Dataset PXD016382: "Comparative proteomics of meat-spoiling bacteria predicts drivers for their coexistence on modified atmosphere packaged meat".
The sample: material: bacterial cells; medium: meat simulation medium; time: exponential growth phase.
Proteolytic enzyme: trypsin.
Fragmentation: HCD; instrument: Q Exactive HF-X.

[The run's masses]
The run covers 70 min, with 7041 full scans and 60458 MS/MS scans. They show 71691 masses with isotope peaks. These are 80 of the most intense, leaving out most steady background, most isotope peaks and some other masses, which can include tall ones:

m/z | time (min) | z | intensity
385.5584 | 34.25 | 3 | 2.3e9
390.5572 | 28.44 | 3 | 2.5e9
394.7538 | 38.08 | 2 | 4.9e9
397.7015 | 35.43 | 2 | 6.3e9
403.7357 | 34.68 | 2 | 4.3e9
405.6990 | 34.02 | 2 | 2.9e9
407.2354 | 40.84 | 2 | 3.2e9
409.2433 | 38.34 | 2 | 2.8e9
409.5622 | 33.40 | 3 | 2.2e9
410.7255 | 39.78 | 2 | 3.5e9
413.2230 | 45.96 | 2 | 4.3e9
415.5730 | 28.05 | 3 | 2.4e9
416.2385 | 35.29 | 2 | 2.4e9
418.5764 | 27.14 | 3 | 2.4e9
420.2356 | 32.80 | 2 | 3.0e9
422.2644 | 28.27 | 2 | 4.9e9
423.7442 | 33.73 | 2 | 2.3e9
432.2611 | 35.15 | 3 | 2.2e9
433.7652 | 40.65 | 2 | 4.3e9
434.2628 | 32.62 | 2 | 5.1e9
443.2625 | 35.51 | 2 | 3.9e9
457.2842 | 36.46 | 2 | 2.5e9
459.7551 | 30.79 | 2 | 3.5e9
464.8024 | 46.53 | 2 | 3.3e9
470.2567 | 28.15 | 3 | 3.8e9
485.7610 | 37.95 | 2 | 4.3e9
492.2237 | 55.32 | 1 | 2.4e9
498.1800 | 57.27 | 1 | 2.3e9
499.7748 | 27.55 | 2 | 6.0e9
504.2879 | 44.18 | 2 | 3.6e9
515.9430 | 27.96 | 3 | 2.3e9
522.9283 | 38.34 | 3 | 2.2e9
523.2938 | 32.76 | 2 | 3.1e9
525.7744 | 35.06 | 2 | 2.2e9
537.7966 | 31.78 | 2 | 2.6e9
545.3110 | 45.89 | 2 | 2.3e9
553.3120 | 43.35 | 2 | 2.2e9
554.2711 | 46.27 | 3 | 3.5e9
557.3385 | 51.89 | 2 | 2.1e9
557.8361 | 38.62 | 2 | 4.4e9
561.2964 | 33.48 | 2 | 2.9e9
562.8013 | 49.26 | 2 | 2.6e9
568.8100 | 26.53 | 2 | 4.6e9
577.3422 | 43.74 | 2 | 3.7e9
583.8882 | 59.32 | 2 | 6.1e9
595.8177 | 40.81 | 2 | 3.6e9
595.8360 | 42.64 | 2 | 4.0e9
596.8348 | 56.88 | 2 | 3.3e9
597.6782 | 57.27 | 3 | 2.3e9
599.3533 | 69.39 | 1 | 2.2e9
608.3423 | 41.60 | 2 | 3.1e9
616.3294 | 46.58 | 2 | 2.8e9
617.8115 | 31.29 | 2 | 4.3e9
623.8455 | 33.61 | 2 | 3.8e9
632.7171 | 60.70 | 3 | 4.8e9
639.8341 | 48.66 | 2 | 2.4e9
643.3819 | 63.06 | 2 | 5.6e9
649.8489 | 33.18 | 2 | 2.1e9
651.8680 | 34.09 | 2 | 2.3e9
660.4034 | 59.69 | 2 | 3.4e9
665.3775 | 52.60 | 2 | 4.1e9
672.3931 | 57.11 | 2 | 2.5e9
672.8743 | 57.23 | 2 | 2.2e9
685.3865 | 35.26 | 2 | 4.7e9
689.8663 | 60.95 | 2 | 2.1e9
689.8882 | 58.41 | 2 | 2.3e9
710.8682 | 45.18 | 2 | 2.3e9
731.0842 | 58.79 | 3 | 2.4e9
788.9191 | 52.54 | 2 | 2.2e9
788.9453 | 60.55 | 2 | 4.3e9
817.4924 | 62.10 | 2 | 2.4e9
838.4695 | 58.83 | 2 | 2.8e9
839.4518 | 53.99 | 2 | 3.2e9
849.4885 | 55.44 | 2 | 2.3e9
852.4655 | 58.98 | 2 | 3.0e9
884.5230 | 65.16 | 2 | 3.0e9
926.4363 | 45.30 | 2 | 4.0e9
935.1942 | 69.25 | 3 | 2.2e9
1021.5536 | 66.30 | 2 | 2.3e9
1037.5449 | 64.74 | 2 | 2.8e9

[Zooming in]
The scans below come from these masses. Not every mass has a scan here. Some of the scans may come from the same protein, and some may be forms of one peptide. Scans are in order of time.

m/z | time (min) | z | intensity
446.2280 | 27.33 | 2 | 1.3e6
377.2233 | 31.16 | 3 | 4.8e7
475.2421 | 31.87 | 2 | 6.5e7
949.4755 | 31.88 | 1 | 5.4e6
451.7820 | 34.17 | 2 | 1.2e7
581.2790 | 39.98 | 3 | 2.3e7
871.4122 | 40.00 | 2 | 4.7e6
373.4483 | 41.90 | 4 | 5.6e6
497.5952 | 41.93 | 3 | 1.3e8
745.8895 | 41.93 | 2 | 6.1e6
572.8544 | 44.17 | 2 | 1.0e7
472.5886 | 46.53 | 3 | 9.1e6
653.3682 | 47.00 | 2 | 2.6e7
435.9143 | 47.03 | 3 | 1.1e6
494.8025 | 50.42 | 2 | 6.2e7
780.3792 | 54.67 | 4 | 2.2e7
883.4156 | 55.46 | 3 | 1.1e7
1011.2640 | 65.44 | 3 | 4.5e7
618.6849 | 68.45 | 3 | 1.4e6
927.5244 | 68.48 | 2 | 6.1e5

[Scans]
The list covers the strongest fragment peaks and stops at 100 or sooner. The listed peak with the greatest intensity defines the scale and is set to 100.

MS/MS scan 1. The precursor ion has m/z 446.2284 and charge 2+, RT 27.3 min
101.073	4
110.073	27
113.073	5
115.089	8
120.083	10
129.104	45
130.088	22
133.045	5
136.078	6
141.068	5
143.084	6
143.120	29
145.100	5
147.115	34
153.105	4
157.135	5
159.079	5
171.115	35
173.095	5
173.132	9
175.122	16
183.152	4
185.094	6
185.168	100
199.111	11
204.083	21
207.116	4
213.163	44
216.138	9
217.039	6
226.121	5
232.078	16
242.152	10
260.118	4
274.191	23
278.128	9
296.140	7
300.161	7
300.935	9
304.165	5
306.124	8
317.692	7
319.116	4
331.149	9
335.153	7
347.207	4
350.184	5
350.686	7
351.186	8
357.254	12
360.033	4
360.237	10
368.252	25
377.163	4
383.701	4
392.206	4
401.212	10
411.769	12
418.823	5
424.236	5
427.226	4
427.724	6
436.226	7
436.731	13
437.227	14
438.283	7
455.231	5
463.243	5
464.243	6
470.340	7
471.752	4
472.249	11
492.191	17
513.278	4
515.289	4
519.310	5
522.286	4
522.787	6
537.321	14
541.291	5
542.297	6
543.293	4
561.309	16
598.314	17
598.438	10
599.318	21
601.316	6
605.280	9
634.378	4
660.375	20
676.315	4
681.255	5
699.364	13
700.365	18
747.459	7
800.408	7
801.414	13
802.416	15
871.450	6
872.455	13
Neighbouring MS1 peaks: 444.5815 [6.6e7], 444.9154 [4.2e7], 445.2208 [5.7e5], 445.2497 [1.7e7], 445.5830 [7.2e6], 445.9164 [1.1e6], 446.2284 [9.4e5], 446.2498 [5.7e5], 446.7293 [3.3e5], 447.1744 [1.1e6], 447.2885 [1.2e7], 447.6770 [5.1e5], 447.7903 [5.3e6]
Best match: C(cam)AVATDVR (confidence 0.90)
Protein: GNAT family N-acetyltransferase (BTBSAS_10190, A0A1D2K000)
Ions assigned: [(175.12, "y1"), (274.19, "y2"), (561.31, "y5"), (660.38, "y6"), (232.08, "b2"), (331.15, "b3"), (543.29, "y5-18"), (133.05, "a1"), (204.08, "a2"), (437.23, "precursor-18^2")]

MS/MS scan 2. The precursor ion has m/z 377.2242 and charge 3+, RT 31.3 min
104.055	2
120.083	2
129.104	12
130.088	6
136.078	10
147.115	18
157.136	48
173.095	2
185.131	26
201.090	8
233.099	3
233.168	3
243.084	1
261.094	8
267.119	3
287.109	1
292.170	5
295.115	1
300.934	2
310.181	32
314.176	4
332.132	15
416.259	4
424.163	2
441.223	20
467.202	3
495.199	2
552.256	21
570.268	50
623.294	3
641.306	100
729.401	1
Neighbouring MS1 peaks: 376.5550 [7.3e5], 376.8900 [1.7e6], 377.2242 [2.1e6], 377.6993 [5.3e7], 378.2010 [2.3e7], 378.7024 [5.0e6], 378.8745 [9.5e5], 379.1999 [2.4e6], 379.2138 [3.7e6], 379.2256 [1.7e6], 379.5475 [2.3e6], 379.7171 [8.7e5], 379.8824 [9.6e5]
Best match: no peptide assigned

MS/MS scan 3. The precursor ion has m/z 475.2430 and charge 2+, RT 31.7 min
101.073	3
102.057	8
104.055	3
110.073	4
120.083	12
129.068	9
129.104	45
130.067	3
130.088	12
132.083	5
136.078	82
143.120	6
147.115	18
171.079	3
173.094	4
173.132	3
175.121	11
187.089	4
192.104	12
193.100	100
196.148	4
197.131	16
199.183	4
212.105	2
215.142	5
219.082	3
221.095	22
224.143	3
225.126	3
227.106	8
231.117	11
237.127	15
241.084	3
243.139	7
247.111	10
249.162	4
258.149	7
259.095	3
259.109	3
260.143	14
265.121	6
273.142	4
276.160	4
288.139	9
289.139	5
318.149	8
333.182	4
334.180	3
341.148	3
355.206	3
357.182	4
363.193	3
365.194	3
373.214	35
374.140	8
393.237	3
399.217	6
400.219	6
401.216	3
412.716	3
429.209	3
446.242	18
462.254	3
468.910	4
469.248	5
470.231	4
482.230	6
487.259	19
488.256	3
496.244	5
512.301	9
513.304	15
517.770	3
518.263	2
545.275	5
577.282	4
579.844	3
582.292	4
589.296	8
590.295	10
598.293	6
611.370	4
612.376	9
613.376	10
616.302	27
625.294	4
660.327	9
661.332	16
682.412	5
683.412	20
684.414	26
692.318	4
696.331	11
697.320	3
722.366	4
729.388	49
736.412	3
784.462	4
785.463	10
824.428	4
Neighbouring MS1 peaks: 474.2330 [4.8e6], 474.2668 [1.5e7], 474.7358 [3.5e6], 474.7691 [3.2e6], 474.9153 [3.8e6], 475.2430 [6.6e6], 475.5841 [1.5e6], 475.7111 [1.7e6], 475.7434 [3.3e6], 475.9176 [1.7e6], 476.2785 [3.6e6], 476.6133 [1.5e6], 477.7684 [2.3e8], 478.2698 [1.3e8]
Best match: GYLENPEK (confidence 0.99)
Protein: D-alanine--D-alanyl carrier protein ligase (dltA, A0A1D2LZF9)
Ions assigned: [(147.12, "y1"), (276.16, "y2"), (373.21, "y3"), (487.26, "y4"), (616.30, "y5"), (729.39, "y6"), (365.19, "y6^2"), (221.10, "b2"), (334.18, "b3"), (129.10, "y1-18"), (130.09, "y1-17"), (258.15, "y2-18"), (355.21, "y3-18"), (469.25, "y4-18"), (470.23, "y4-17"), (598.29, "y5-18"), (193.10, "a2"), (212.11, "internal NP"), (215.14, "internal LE-28"), (225.13, "internal LE-18"), (227.11, "internal PE"), (243.14, "internal LE"), (341.15, "internal ENP"), (357.18, "internal LEN"), (102.06, "immonium E"), (136.08, "immonium Y")]

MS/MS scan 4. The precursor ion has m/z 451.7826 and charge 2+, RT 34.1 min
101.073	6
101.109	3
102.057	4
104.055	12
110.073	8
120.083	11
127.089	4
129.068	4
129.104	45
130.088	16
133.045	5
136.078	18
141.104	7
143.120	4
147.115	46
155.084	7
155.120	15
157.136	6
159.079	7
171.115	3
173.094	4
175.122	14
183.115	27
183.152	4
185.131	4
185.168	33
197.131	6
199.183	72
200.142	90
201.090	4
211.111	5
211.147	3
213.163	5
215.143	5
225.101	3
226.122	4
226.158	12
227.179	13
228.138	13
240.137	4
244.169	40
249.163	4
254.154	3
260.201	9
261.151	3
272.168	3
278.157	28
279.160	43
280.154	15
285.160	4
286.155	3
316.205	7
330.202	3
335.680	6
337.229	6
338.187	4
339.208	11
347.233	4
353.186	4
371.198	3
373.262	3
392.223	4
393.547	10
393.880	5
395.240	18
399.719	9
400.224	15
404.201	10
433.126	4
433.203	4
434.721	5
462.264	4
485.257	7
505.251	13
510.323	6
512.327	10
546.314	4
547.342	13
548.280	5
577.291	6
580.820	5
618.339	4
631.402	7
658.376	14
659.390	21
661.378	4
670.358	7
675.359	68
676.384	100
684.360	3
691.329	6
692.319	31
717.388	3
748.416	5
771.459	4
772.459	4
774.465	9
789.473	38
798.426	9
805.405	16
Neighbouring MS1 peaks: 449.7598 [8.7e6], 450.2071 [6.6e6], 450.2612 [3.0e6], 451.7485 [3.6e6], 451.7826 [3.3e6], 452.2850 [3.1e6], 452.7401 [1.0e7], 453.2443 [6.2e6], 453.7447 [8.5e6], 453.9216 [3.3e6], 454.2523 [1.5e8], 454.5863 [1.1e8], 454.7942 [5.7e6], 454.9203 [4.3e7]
Best match: LIERFPK (confidence 0.99)
Protein: D-alanine--D-alanyl carrier protein ligase (dltA, A0A1D2LZF9)
Ions assigned: [(147.12, "y1"), (244.17, "y2"), (547.34, "y4"), (676.38, "y5"), (789.47, "y6"), (395.24, "y6^2"), (227.18, "b2"), (512.33, "b4"), (330.20, "b5^2"), (129.10, "y1-18"), (130.09, "y1-17"), (226.16, "y2-18"), (658.38, "y5-18"), (771.46, "y6-18"), (199.18, "a2"), (546.31, "internal IERF"), (101.11, "immonium K"), (102.06, "immonium E"), (120.08, "immonium F")]
Likely interfering peptide: NIGITC(cam)PK (2+, m/z 451.75): b2 228.14, b3 285.16, y3 404.20, y4 505.25, y5 618.34, y6 675.36

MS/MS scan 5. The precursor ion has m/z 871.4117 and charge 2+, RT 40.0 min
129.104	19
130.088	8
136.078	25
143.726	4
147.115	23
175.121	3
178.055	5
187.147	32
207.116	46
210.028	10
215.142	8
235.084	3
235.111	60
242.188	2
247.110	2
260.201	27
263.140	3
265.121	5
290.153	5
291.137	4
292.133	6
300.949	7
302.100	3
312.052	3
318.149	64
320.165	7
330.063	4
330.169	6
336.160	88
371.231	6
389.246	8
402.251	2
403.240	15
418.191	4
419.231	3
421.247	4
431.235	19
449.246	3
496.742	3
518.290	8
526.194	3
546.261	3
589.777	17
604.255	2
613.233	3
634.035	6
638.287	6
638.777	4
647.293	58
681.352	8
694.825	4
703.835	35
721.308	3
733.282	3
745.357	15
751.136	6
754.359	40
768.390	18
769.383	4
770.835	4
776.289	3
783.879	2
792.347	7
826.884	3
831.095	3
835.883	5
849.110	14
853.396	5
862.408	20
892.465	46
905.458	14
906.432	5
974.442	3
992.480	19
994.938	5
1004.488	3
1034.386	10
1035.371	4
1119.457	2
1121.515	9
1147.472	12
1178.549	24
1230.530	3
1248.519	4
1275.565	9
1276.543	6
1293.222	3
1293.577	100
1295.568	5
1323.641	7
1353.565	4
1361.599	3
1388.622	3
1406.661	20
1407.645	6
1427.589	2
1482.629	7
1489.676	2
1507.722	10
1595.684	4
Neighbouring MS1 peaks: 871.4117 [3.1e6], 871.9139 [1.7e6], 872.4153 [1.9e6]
Best match: AYTIN(deam)GESHSYEELK (confidence 0.99)
Protein: D-alanine--D-alanyl carrier protein ligase (dltA, A0A1D2LZF9)
Ions assigned: [(147.12, "y1"), (260.20, "y2"), (389.25, "y3"), (518.29, "y4"), (681.35, "y5"), (768.39, "y6"), (905.46, "y7"), (992.48, "y8"), (496.74, "y8^2"), (1121.52, "y9"), (1178.55, "y10"), (589.78, "y10^2"), (1293.58, "y11"), (647.29, "y11^2"), (1406.66, "y12"), (703.84, "y12^2"), (1507.72, "y13"), (754.36, "y13^2"), (835.88, "y14^2"), (235.11, "b2"), (336.16, "b3"), (449.25, "b4"), (974.44, "b9"), (1353.57, "b12"), (1482.63, "b13"), (129.10, "y1-18"), (130.09, "y1-17"), (242.19, "y2-18"), (371.23, "y3-18"), (1275.57, "y11-18"), (1276.54, "y11-17"), (638.29, "y11-18^2"), (638.78, "y11-17^2"), (694.83, "y12-18^2"), (745.36, "y13-18^2"), (826.88, "y14-18^2"), (318.15, "b3-18"), (431.24, "b4-18"), (546.26, "b5-18"), (604.26, "b11-17^2"), (207.12, "a2"), (421.25, "a4"), (862.41, "precursor-18^2"), (187.15, "internal TI-28"), (215.14, "internal TI"), (247.11, "internal YT-18"), (265.12, "internal YT"), (302.10, "internal N(deam)GE"), (330.17, "internal TIN(deam)"), (136.08, "immonium Y")]

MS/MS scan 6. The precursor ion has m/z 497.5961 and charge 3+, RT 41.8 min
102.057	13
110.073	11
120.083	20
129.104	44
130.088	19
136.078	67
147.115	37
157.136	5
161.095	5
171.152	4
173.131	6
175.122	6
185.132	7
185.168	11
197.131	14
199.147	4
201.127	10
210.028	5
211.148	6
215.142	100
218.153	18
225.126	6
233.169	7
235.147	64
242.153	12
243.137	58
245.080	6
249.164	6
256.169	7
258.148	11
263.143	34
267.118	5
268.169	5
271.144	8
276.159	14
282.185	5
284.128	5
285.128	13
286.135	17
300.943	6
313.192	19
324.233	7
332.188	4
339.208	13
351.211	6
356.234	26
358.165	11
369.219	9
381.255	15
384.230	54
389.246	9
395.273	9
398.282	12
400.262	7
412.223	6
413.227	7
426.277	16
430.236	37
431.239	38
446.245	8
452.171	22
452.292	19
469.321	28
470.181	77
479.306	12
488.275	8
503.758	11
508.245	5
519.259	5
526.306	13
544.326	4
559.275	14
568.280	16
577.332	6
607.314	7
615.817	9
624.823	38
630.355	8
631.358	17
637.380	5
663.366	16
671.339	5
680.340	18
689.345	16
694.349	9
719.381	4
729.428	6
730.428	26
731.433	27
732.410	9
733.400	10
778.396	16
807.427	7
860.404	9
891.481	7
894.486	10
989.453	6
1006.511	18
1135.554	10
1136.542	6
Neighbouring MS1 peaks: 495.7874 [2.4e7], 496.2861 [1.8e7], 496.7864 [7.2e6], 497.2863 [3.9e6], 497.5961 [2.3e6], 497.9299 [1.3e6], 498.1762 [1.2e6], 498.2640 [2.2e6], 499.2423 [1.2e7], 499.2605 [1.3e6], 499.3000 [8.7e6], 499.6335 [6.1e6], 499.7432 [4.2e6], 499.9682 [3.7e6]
Best match: IELEDIDHHLEK (confidence 0.99)
Protein: D-alanine--D-alanyl carrier protein ligase (dltA, A0A1D2LZF9)
Ions assigned: [(147.12, "y1"), (276.16, "y2"), (389.25, "y3"), (526.31, "y4"), (663.37, "y5"), (332.19, "y5^2"), (778.40, "y6"), (891.48, "y7"), (446.25, "y7^2"), (1006.51, "y8"), (503.76, "y8^2"), (1135.55, "y9"), (568.28, "y9^2"), (624.82, "y10^2"), (689.35, "y11^2"), (243.14, "b2"), (129.10, "y1-18"), (130.09, "y1-17"), (258.15, "y2-18"), (559.28, "y9-18^2"), (615.82, "y10-18^2"), (680.34, "y11-18^2"), (225.13, "b2-18"), (215.14, "a2"), (358.17, "internal LED"), (102.06, "immonium E"), (110.07, "immonium H")]

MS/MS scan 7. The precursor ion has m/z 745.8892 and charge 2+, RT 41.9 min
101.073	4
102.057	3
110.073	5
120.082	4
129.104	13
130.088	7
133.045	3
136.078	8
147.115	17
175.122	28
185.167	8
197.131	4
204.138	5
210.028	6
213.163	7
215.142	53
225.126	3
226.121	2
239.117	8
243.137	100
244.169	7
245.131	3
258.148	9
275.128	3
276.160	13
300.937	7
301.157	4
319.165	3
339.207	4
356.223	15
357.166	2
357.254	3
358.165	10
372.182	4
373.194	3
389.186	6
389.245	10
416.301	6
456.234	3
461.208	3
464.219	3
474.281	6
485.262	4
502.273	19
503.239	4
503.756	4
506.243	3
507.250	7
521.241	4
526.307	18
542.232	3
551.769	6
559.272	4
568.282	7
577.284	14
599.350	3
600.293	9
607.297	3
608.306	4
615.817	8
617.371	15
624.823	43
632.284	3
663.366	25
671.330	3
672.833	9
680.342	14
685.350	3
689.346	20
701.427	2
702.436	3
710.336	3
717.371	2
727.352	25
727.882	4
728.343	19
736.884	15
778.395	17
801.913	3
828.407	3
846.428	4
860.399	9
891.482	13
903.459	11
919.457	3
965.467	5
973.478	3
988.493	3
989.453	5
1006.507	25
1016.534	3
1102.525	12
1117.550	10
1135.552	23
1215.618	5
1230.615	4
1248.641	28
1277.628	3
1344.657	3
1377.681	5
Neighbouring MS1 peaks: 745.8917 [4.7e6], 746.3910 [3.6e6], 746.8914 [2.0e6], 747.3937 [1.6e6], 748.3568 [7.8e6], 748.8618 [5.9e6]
The same neutral mass as scan 6, in a different charge state and at about the same time. Recurring here: that scan's y6, y7, y8, y8^2, y9, y9^2, y10^2 and y11^2.
Best match: IELEDIDHHLEK (confidence 0.99)
Protein: D-alanine--D-alanyl carrier protein ligase (dltA, A0A1D2LZF9)
Ions assigned: [(147.12, "y1"), (276.16, "y2"), (389.25, "y3"), (526.31, "y4"), (663.37, "y5"), (778.40, "y6"), (891.48, "y7"), (1006.51, "y8"), (503.76, "y8^2"), (1135.55, "y9"), (568.28, "y9^2"), (1248.64, "y10"), (624.82, "y10^2"), (1377.68, "y11"), (689.35, "y11^2"), (243.14, "b2"), (356.22, "b3"), (485.26, "b4"), (600.29, "b5"), (828.41, "b7"), (965.47, "b8"), (1102.53, "b9"), (551.77, "b9^2"), (1215.62, "b10"), (608.31, "b10^2"), (1344.66, "b11"), (672.83, "b11^2"), (129.10, "y1-18"), (130.09, "y1-17"), (258.15, "y2-18"), (988.49, "y8-18"), (1117.55, "y9-18"), (559.27, "y9-18^2"), (1230.62, "y10-18"), (615.82, "y10-18^2"), (680.34, "y11-18^2"), (225.13, "b2-18"), (215.14, "a2"), (736.88, "precursor-18^2"), (275.13, "internal HH"), (358.17, "internal LED"), (372.18, "internal ELE"), (503.24, "internal IDHH"), (102.06, "immonium E"), (110.07, "immonium H")]

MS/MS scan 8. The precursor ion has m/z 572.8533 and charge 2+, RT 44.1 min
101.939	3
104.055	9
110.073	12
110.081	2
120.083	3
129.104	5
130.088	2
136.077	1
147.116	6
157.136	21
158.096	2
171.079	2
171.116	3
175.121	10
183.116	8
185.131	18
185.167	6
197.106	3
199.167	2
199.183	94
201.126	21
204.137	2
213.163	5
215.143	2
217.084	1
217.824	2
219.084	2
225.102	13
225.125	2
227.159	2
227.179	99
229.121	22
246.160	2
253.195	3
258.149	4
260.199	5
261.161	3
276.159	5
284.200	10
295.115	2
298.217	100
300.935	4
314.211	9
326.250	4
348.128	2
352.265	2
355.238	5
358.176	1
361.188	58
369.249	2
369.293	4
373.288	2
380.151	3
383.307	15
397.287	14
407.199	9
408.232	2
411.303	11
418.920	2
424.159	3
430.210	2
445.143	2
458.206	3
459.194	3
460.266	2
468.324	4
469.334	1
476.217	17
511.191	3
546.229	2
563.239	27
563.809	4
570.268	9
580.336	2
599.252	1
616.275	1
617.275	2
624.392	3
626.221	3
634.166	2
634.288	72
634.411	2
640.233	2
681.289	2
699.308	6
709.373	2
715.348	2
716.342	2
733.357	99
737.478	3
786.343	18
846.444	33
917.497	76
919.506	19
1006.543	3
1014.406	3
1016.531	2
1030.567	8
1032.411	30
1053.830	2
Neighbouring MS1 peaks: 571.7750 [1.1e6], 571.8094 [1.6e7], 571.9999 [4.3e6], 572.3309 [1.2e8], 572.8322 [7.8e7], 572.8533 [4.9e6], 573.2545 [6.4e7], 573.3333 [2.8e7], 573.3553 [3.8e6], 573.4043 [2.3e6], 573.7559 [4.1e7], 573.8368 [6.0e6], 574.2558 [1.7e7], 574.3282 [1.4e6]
Best match: RGTPIVIFGGK (confidence 0.90)
Protein: D-alanine--D-alanyl carrier protein ligase (dltA, A0A1D2LZF9)
Ions assigned: [(147.12, "y1"), (204.14, "y2"), (261.16, "y3"), (408.23, "y4"), (624.39, "b6"), (737.48, "b7"), (369.25, "b7^2"), (129.10, "y1-18"), (130.09, "y1-17"), (197.11, "b2-17"), (120.08, "immonium F")]
Likely interfering peptide: IDMSEYMEK (2+, m/z 573.25): b2 229.12, y2 276.16, y3 407.20, y4 570.27, y6 786.34, y8 1032.41

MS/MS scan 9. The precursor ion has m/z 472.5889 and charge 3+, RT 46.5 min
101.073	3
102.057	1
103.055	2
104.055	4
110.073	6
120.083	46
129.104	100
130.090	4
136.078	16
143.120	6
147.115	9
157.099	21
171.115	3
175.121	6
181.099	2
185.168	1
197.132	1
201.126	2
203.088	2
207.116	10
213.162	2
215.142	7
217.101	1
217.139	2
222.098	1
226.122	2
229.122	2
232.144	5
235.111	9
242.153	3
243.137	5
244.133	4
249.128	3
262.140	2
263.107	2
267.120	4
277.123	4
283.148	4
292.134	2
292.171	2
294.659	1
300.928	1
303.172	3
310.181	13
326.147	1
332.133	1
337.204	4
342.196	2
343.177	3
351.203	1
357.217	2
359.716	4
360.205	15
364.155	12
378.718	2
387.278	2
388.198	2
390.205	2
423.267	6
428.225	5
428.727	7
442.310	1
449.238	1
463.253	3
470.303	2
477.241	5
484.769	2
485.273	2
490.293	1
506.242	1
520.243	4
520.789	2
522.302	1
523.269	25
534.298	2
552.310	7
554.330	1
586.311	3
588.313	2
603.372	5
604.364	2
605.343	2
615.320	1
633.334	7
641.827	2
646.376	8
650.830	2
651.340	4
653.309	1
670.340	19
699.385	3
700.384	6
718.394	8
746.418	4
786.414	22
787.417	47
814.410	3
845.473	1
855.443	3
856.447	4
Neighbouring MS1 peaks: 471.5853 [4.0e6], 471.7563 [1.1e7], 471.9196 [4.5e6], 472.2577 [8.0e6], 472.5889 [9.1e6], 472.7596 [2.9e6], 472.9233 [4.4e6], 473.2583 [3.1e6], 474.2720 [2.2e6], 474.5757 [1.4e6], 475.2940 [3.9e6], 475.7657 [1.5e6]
Best match: FEKDLLFYQGR (confidence 0.99)
Protein: D-alanine--D-alanyl carrier protein ligase (dltA, A0A1D2LZF9)
Ions assigned: [(175.12, "y1"), (232.14, "y2"), (360.21, "y3"), (523.27, "y4"), (262.14, "y4^2"), (670.34, "y5"), (277.12, "b2"), (520.24, "b4"), (633.33, "b5"), (746.42, "b6"), (342.20, "y3-18"), (343.18, "y3-17"), (506.24, "y4-17"), (653.31, "y5-17"), (615.32, "b5-18"), (249.13, "a2"), (357.22, "internal KDL"), (470.30, "internal KDLL"), (101.07, "immonium Q"), (102.06, "immonium E"), (120.08, "immonium F"), (136.08, "immonium Y")]

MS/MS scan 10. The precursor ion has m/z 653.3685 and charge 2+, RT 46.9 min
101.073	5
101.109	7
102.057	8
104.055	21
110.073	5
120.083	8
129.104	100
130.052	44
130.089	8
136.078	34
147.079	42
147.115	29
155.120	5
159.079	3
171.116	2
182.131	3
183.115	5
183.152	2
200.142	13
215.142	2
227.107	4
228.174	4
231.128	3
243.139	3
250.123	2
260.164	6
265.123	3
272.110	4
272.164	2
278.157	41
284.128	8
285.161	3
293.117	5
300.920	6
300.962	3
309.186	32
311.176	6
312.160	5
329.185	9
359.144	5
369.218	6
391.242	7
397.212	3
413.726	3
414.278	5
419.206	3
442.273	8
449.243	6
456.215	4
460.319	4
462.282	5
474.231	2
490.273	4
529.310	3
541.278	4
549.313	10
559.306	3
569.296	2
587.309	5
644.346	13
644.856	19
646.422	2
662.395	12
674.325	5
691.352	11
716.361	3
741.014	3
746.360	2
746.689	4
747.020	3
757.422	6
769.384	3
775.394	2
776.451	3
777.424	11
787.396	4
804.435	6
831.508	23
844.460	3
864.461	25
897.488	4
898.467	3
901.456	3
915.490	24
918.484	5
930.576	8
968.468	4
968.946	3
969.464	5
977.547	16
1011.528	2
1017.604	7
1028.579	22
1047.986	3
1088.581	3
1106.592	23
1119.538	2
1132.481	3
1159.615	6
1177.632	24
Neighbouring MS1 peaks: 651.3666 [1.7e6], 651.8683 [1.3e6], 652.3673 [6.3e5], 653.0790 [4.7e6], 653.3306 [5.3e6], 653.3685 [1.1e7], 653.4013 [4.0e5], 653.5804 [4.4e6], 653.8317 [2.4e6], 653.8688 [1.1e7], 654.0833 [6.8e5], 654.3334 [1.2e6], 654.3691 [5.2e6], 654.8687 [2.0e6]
Best match: KAELSDISAIMK (confidence 0.99)
Protein: GNAT family N-acetyltransferase (BTBSAS_10190, A0A1D2K000)
Ions assigned: [(147.12, "y1"), (278.16, "y2"), (391.24, "y3"), (462.28, "y4"), (549.31, "y5"), (662.40, "y6"), (777.42, "y7"), (864.46, "y8"), (977.55, "y9"), (1106.59, "y10"), (1177.63, "y11"), (200.14, "b2"), (329.19, "b3"), (442.27, "b4"), (529.31, "b5"), (757.42, "b7"), (844.46, "b8"), (915.49, "b9"), (1028.58, "b10"), (1159.62, "b11"), (129.10, "y1-18"), (130.09, "y1-17"), (1088.58, "y10-18"), (182.13, "b2-18"), (183.12, "b2-17"), (311.18, "b3-18"), (312.16, "b3-17"), (413.73, "b8-18^2"), (897.49, "b9-18"), (898.47, "b9-17"), (449.24, "b9-18^2"), (101.11, "a1"), (414.28, "a4"), (644.86, "precursor-17^2"), (215.14, "internal EL-28"), (243.14, "internal EL"), (272.16, "internal ISA"), (102.06, "immonium E"), (104.06, "immonium M")]
Likely interfering peptide: GTMSVGQSVSLIK (2+, m/z 653.86): b2 159.08, y4 460.32, y6 646.42, y8 831.51, y9 930.58, y10 1017.60

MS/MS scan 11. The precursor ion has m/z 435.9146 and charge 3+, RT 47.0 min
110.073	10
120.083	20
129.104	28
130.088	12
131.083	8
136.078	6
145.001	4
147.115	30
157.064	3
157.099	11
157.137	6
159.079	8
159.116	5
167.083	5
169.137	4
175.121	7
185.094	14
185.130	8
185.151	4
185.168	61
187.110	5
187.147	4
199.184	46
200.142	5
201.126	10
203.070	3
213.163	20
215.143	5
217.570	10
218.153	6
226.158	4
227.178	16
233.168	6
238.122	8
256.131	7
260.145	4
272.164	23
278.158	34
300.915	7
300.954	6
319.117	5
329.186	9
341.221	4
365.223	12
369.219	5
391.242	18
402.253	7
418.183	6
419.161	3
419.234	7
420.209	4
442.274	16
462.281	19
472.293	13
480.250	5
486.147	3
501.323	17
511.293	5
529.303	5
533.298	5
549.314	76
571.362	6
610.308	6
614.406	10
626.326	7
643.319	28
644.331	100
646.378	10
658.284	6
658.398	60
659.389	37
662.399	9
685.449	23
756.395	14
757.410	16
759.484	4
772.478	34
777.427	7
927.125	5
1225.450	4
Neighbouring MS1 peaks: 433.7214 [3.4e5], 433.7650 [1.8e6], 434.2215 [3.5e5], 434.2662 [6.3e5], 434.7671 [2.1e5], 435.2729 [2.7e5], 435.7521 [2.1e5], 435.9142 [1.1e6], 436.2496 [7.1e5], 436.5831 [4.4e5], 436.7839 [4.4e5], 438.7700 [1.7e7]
The same neutral mass as scan 10, in a different charge state and at about the same time. Recurring here: that scan's b7, y1, y2, y3, y4, y5, y6 and y7.
Best match: KAELSDISAIMK (confidence 0.99)
Protein: GNAT family N-acetyltransferase (BTBSAS_10190, A0A1D2K000)
Ions assigned: [(147.12, "y1"), (278.16, "y2"), (391.24, "y3"), (462.28, "y4"), (549.31, "y5"), (662.40, "y6"), (777.43, "y7"), (200.14, "b2"), (329.19, "b3"), (442.27, "b4"), (529.30, "b5"), (644.33, "b6"), (757.41, "b7"), (129.10, "y1-18"), (130.09, "y1-17"), (260.15, "y2-18"), (511.29, "b5-18"), (626.33, "b6-18"), (272.16, "internal ISA")]

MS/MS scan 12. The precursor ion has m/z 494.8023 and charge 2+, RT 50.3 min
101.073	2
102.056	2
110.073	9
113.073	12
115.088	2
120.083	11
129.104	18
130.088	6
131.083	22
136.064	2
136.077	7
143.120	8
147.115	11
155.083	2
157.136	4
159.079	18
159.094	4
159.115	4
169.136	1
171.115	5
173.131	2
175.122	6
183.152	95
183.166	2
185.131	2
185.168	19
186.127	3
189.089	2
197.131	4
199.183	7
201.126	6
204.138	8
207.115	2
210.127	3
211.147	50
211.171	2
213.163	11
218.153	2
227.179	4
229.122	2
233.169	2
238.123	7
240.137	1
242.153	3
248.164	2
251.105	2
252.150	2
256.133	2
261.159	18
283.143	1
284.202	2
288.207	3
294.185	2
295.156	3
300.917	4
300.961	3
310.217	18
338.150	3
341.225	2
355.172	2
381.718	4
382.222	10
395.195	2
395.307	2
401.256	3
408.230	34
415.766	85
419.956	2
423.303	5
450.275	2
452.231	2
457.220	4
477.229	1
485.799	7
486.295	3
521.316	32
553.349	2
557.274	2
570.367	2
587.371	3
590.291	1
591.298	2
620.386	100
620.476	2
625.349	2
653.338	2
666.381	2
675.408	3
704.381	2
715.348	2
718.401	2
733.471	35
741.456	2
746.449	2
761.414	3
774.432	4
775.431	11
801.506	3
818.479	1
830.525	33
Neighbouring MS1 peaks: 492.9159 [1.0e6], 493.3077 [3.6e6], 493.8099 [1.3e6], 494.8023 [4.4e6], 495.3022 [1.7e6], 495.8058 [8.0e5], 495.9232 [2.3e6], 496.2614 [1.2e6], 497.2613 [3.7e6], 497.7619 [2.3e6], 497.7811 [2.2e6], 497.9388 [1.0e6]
Relative to scan 8, the neutral mass is about 156.10 Da lighter. Shared peaks include scan 8's y1, y2, y3 and y4.
Best match: GTPIVIFGGK (confidence 0.99)
Protein: D-alanine--D-alanyl carrier protein ligase (dltA, A0A1D2LZF9)
Ions assigned: [(147.12, "y1"), (204.14, "y2"), (261.16, "y3"), (408.23, "y4"), (521.32, "y5"), (620.39, "y6"), (733.47, "y7"), (830.53, "y8"), (415.77, "y8^2"), (159.08, "b2"), (256.13, "b3"), (129.10, "y1-18"), (130.09, "y1-17"), (186.13, "y2-18"), (238.12, "b3-18"), (450.28, "b5-18"), (131.08, "a2"), (485.80, "precursor-18^2"), (183.15, "internal PI-28"), (185.17, "internal IV-28"), (211.15, "internal PI"), (213.16, "internal IV"), (310.22, "internal PIV"), (423.30, "internal PIVI"), (120.08, "immonium F")]

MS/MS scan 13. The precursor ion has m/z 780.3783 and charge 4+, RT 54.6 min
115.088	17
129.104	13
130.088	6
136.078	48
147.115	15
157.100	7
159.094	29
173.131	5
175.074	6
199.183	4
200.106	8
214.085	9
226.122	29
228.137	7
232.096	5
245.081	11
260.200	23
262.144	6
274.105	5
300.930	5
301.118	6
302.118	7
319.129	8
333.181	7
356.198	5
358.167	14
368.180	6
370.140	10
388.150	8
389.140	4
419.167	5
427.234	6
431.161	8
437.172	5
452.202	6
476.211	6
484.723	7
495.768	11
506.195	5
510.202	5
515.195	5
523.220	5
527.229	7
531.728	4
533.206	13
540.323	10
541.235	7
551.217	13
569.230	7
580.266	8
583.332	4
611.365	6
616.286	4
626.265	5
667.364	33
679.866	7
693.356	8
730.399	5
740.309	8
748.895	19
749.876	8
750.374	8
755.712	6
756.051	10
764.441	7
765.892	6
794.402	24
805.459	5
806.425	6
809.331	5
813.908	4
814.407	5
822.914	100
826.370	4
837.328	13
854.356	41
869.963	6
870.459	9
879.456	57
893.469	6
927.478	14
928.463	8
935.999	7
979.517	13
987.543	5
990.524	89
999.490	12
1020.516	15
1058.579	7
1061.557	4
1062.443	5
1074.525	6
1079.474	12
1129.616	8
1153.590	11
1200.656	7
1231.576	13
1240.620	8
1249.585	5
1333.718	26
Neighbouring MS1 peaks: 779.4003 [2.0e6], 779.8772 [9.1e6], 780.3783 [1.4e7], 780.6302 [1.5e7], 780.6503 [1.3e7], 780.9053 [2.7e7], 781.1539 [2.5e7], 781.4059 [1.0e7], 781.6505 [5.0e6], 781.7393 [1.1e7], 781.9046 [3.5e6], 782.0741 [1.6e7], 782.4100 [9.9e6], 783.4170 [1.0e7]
Best match: VMHEENNPQWDELYPTEEIFKNDIK (confidence 0.99)
Protein: GNAT family N-acetyltransferase (BTBSAS_10190, A0A1D2K000)
Ions assigned: [(147.12, "y1"), (260.20, "y2"), (764.44, "y6"), (1333.72, "y11"), (667.36, "y11^2"), (748.90, "y12^2"), (869.96, "y14^2"), (927.48, "y15^2"), (1020.52, "y16^2"), (755.71, "y18^3"), (368.18, "b3"), (626.27, "b5"), (740.31, "b6"), (854.36, "b7"), (476.21, "b8^2"), (1079.47, "b9"), (129.10, "y1-18"), (130.09, "y1-17"), (837.33, "b7-17"), (419.17, "b7-17^2"), (1062.44, "b9-17"), (531.73, "b9-17^2"), (358.17, "internal DEL"), (431.16, "internal WDE"), (510.20, "internal HEEN"), (527.23, "internal PQWD"), (136.08, "immonium Y"), (159.09, "immonium W"), (756.05, "y18^3 isotope"), (870.46, "y14^2 isotope")]

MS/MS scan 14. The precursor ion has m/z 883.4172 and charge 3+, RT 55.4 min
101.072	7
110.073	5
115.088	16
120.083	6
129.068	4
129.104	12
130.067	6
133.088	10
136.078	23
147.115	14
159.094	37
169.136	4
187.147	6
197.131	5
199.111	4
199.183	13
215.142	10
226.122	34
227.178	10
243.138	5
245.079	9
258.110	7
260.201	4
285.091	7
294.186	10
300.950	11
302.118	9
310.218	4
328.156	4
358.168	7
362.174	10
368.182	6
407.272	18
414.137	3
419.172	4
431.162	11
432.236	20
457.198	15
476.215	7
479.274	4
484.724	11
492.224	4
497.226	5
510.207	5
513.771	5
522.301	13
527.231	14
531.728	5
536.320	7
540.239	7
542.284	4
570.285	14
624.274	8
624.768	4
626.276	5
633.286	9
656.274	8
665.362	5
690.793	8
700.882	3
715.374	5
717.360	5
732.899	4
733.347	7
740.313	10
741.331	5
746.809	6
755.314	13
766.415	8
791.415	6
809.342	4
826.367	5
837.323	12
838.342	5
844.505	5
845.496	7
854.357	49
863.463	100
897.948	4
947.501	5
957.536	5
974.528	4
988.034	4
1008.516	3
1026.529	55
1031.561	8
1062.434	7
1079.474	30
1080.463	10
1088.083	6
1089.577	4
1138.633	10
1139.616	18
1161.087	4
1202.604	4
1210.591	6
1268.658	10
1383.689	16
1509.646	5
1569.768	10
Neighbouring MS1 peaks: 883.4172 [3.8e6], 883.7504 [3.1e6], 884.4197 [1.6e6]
Against scan 13, the neutral mass is about 470.25 Da lighter. Recurring here: that scan's b3, b5, b6, b7, b8^2, b9 and y1. Moved by the same mass, divided by the ion's charge: that scan's y6 to 294.19 (y2 here), y11 to 863.46 (y7 here), y11^2 to 432.24 (y7^2 here), y12^2 to 513.77 (y8^2 here).
Best match: VMHEENNPQWDELYPTEEIFK (confidence 0.99)
Protein: GNAT family N-acetyltransferase (BTBSAS_10190, A0A1D2K000)
Ions assigned: [(147.12, "y1"), (294.19, "y2"), (407.27, "y3"), (536.32, "y4"), (665.36, "y5"), (766.42, "y6"), (863.46, "y7"), (432.24, "y7^2"), (1026.53, "y8"), (513.77, "y8^2"), (1139.62, "y9"), (1268.66, "y10"), (1383.69, "y11"), (1569.77, "y12"), (897.95, "y14^2"), (368.18, "b3"), (497.23, "b4"), (626.28, "b5"), (740.31, "b6"), (854.36, "b7"), (476.22, "b8^2"), (1079.47, "b9"), (540.24, "b9^2"), (633.29, "b10^2"), (690.79, "b11^2"), (755.31, "b12^2"), (129.10, "y1-18"), (1008.52, "y8-18"), (837.32, "b7-17"), (419.17, "b7-17^2"), (531.73, "b9-17^2"), (624.27, "b10-18^2"), (624.77, "b10-17^2"), (746.81, "b12-17^2"), (826.37, "a7"), (199.11, "internal PT"), (215.14, "internal EL-28"), (226.12, "internal PQ"), (243.14, "internal EL"), (245.08, "internal DE"), (302.12, "internal WD"), (328.16, "internal PTE"), (358.17, "internal DEL"), (362.17, "internal YPT"), (431.16, "internal WDE"), (457.20, "internal PTEE"), (527.23, "internal PQWD"), (570.29, "internal PTEEI"), (656.27, "internal PQWDE"), (717.36, "internal PTEEIF"), (101.07, "immonium Q"), (110.07, "immonium H"), (120.08, "immonium F"), (136.08, "immonium Y"), (159.09, "immonium W")]

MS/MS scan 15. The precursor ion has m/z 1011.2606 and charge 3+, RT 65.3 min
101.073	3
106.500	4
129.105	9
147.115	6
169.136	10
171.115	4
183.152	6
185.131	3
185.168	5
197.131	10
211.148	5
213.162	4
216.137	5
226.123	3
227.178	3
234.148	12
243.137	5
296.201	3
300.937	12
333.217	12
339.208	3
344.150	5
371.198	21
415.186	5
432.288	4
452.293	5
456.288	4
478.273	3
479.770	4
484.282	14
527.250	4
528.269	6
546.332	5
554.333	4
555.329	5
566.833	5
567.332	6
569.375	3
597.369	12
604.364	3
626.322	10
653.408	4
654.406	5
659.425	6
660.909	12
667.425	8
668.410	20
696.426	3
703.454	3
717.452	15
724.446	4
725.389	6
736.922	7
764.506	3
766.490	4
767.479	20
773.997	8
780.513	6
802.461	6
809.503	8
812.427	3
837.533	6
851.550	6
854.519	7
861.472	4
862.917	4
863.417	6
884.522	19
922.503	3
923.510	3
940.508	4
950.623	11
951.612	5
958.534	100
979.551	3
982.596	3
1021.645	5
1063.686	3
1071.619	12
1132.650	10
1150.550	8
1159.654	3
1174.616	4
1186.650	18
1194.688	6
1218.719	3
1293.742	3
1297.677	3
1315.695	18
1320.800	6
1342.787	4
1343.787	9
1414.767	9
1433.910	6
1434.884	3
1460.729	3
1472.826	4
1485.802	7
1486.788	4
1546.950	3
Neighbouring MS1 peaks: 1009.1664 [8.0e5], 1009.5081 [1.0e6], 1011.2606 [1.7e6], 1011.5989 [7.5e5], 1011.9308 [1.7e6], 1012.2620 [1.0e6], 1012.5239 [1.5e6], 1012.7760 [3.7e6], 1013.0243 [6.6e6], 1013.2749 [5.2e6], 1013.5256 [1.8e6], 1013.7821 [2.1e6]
Best match: LEQILAVSKPQLIIAVEDLPSDLNVVSK (confidence 0.99)
Protein: D-alanine--D-alanyl carrier protein ligase (dltA, A0A1D2LZF9)
Ions assigned: [(147.12, "y1"), (234.15, "y2"), (333.22, "y3"), (432.29, "y4"), (546.33, "y5"), (659.43, "y6"), (861.47, "y8"), (958.53, "y9"), (479.77, "y9^2"), (1071.62, "y10"), (1186.65, "y11"), (1315.70, "y12"), (1414.77, "y13"), (1485.80, "y14"), (243.14, "b2"), (371.20, "b3"), (484.28, "b4"), (597.37, "b5"), (668.41, "b6"), (767.48, "b7"), (854.52, "b8"), (982.60, "b9"), (604.36, "b11^2"), (1320.80, "b12"), (660.91, "b12^2"), (1433.91, "b13"), (717.45, "b13^2"), (774.00, "b14^2"), (809.50, "b15^2"), (129.11, "y1-18"), (216.14, "y2-18"), (1297.68, "y12-18"), (456.29, "a4"), (569.38, "a5"), (171.12, "internal AV"), (183.15, "internal LP-28"), (185.13, "internal LA"), (211.15, "internal LP"), (226.12, "internal PQ"), (227.18, "internal IL"), (339.21, "internal PQL"), (344.15, "internal VED"), (415.19, "internal AVED"), (452.29, "internal PQLI"), (527.25, "internal PSDLN"), (626.32, "internal PSDLNV"), (101.07, "immonium Q")]

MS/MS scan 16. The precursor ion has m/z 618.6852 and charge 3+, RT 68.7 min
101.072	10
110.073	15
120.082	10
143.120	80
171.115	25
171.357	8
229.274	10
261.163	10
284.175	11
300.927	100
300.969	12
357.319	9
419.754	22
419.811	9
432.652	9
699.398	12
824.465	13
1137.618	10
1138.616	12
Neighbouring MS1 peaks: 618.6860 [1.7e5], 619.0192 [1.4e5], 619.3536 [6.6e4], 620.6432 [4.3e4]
Best match: GIASQFLELAENLAIHK (confidence 0.90)
Protein: GNAT family N-acetyltransferase (BTBSAS_10190, A0A1D2K000)
Ions assigned: [(284.18, "y2"), (824.47, "y7"), (1137.62, "y10"), (699.40, "y12^2"), (171.12, "b2"), (143.12, "a2"), (261.16, "internal FL"), (101.07, "immonium Q"), (110.07, "immonium H"), (120.08, "immonium F"), (1138.62, "y10 isotope")]

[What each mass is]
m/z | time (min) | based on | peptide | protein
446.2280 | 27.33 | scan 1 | C(cam)AVATDVR | GNAT family N-acetyltransferase (A0A1D2K000)
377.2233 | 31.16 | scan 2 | no label | -
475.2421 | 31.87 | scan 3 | GYLENPEK | dltA
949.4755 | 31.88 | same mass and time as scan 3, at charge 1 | GYLENPEK | dltA
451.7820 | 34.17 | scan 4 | LIERFPK | dltA
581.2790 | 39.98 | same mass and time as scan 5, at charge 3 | AYTIN(deam)GESHSYEELK | dltA
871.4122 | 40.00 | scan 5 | AYTIN(deam)GESHSYEELK | dltA
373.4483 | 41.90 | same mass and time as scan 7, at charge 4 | IELEDIDHHLEK | dltA
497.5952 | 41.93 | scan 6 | IELEDIDHHLEK | dltA
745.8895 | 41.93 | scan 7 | IELEDIDHHLEK | dltA
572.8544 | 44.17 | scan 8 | RGTPIVIFGGK | dltA
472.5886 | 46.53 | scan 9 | FEKDLLFYQGR | dltA
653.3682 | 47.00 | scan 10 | KAELSDISAIMK | GNAT family N-acetyltransferase (A0A1D2K000)
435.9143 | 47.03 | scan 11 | KAELSDISAIMK | GNAT family N-acetyltransferase (A0A1D2K000)
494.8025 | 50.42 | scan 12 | GTPIVIFGGK | dltA
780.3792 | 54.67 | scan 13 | VMHEENNPQWDELYPTEEIFKNDIK | GNAT family N-acetyltransferase (A0A1D2K000)
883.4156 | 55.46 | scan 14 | VMHEENNPQWDELYPTEEIFK | GNAT family N-acetyltransferase (A0A1D2K000)
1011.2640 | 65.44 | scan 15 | LEQILAVSKPQLIIAVEDLPSDLNVVSK | dltA
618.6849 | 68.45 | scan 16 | GIASQFLELAENLAIHK | GNAT family N-acetyltransferase (A0A1D2K000)
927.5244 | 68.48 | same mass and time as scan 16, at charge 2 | GIASQFLELAENLAIHK | GNAT family N-acetyltransferase (A0A1D2K000)

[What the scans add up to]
- Scans 1, 10, 11, 13, 14 and 16: 5 peptides of GNAT family N-acetyltransferase (BTBSAS_10190, A0A1D2K000). These scans cover residues 4-15, 23-47, 91-98 and 101-117 of its 164 residues.
- Scans 3, 4, 5, 6, 7, 8, 9, 12 and 15: 8 peptides of D-alanine--D-alanyl carrier protein ligase (dltA, A0A1D2LZF9). These scans cover residues 19-33, 51-61, 91-118, 282-288, 359-366, 388-398 and 410-421 of its 505 residues.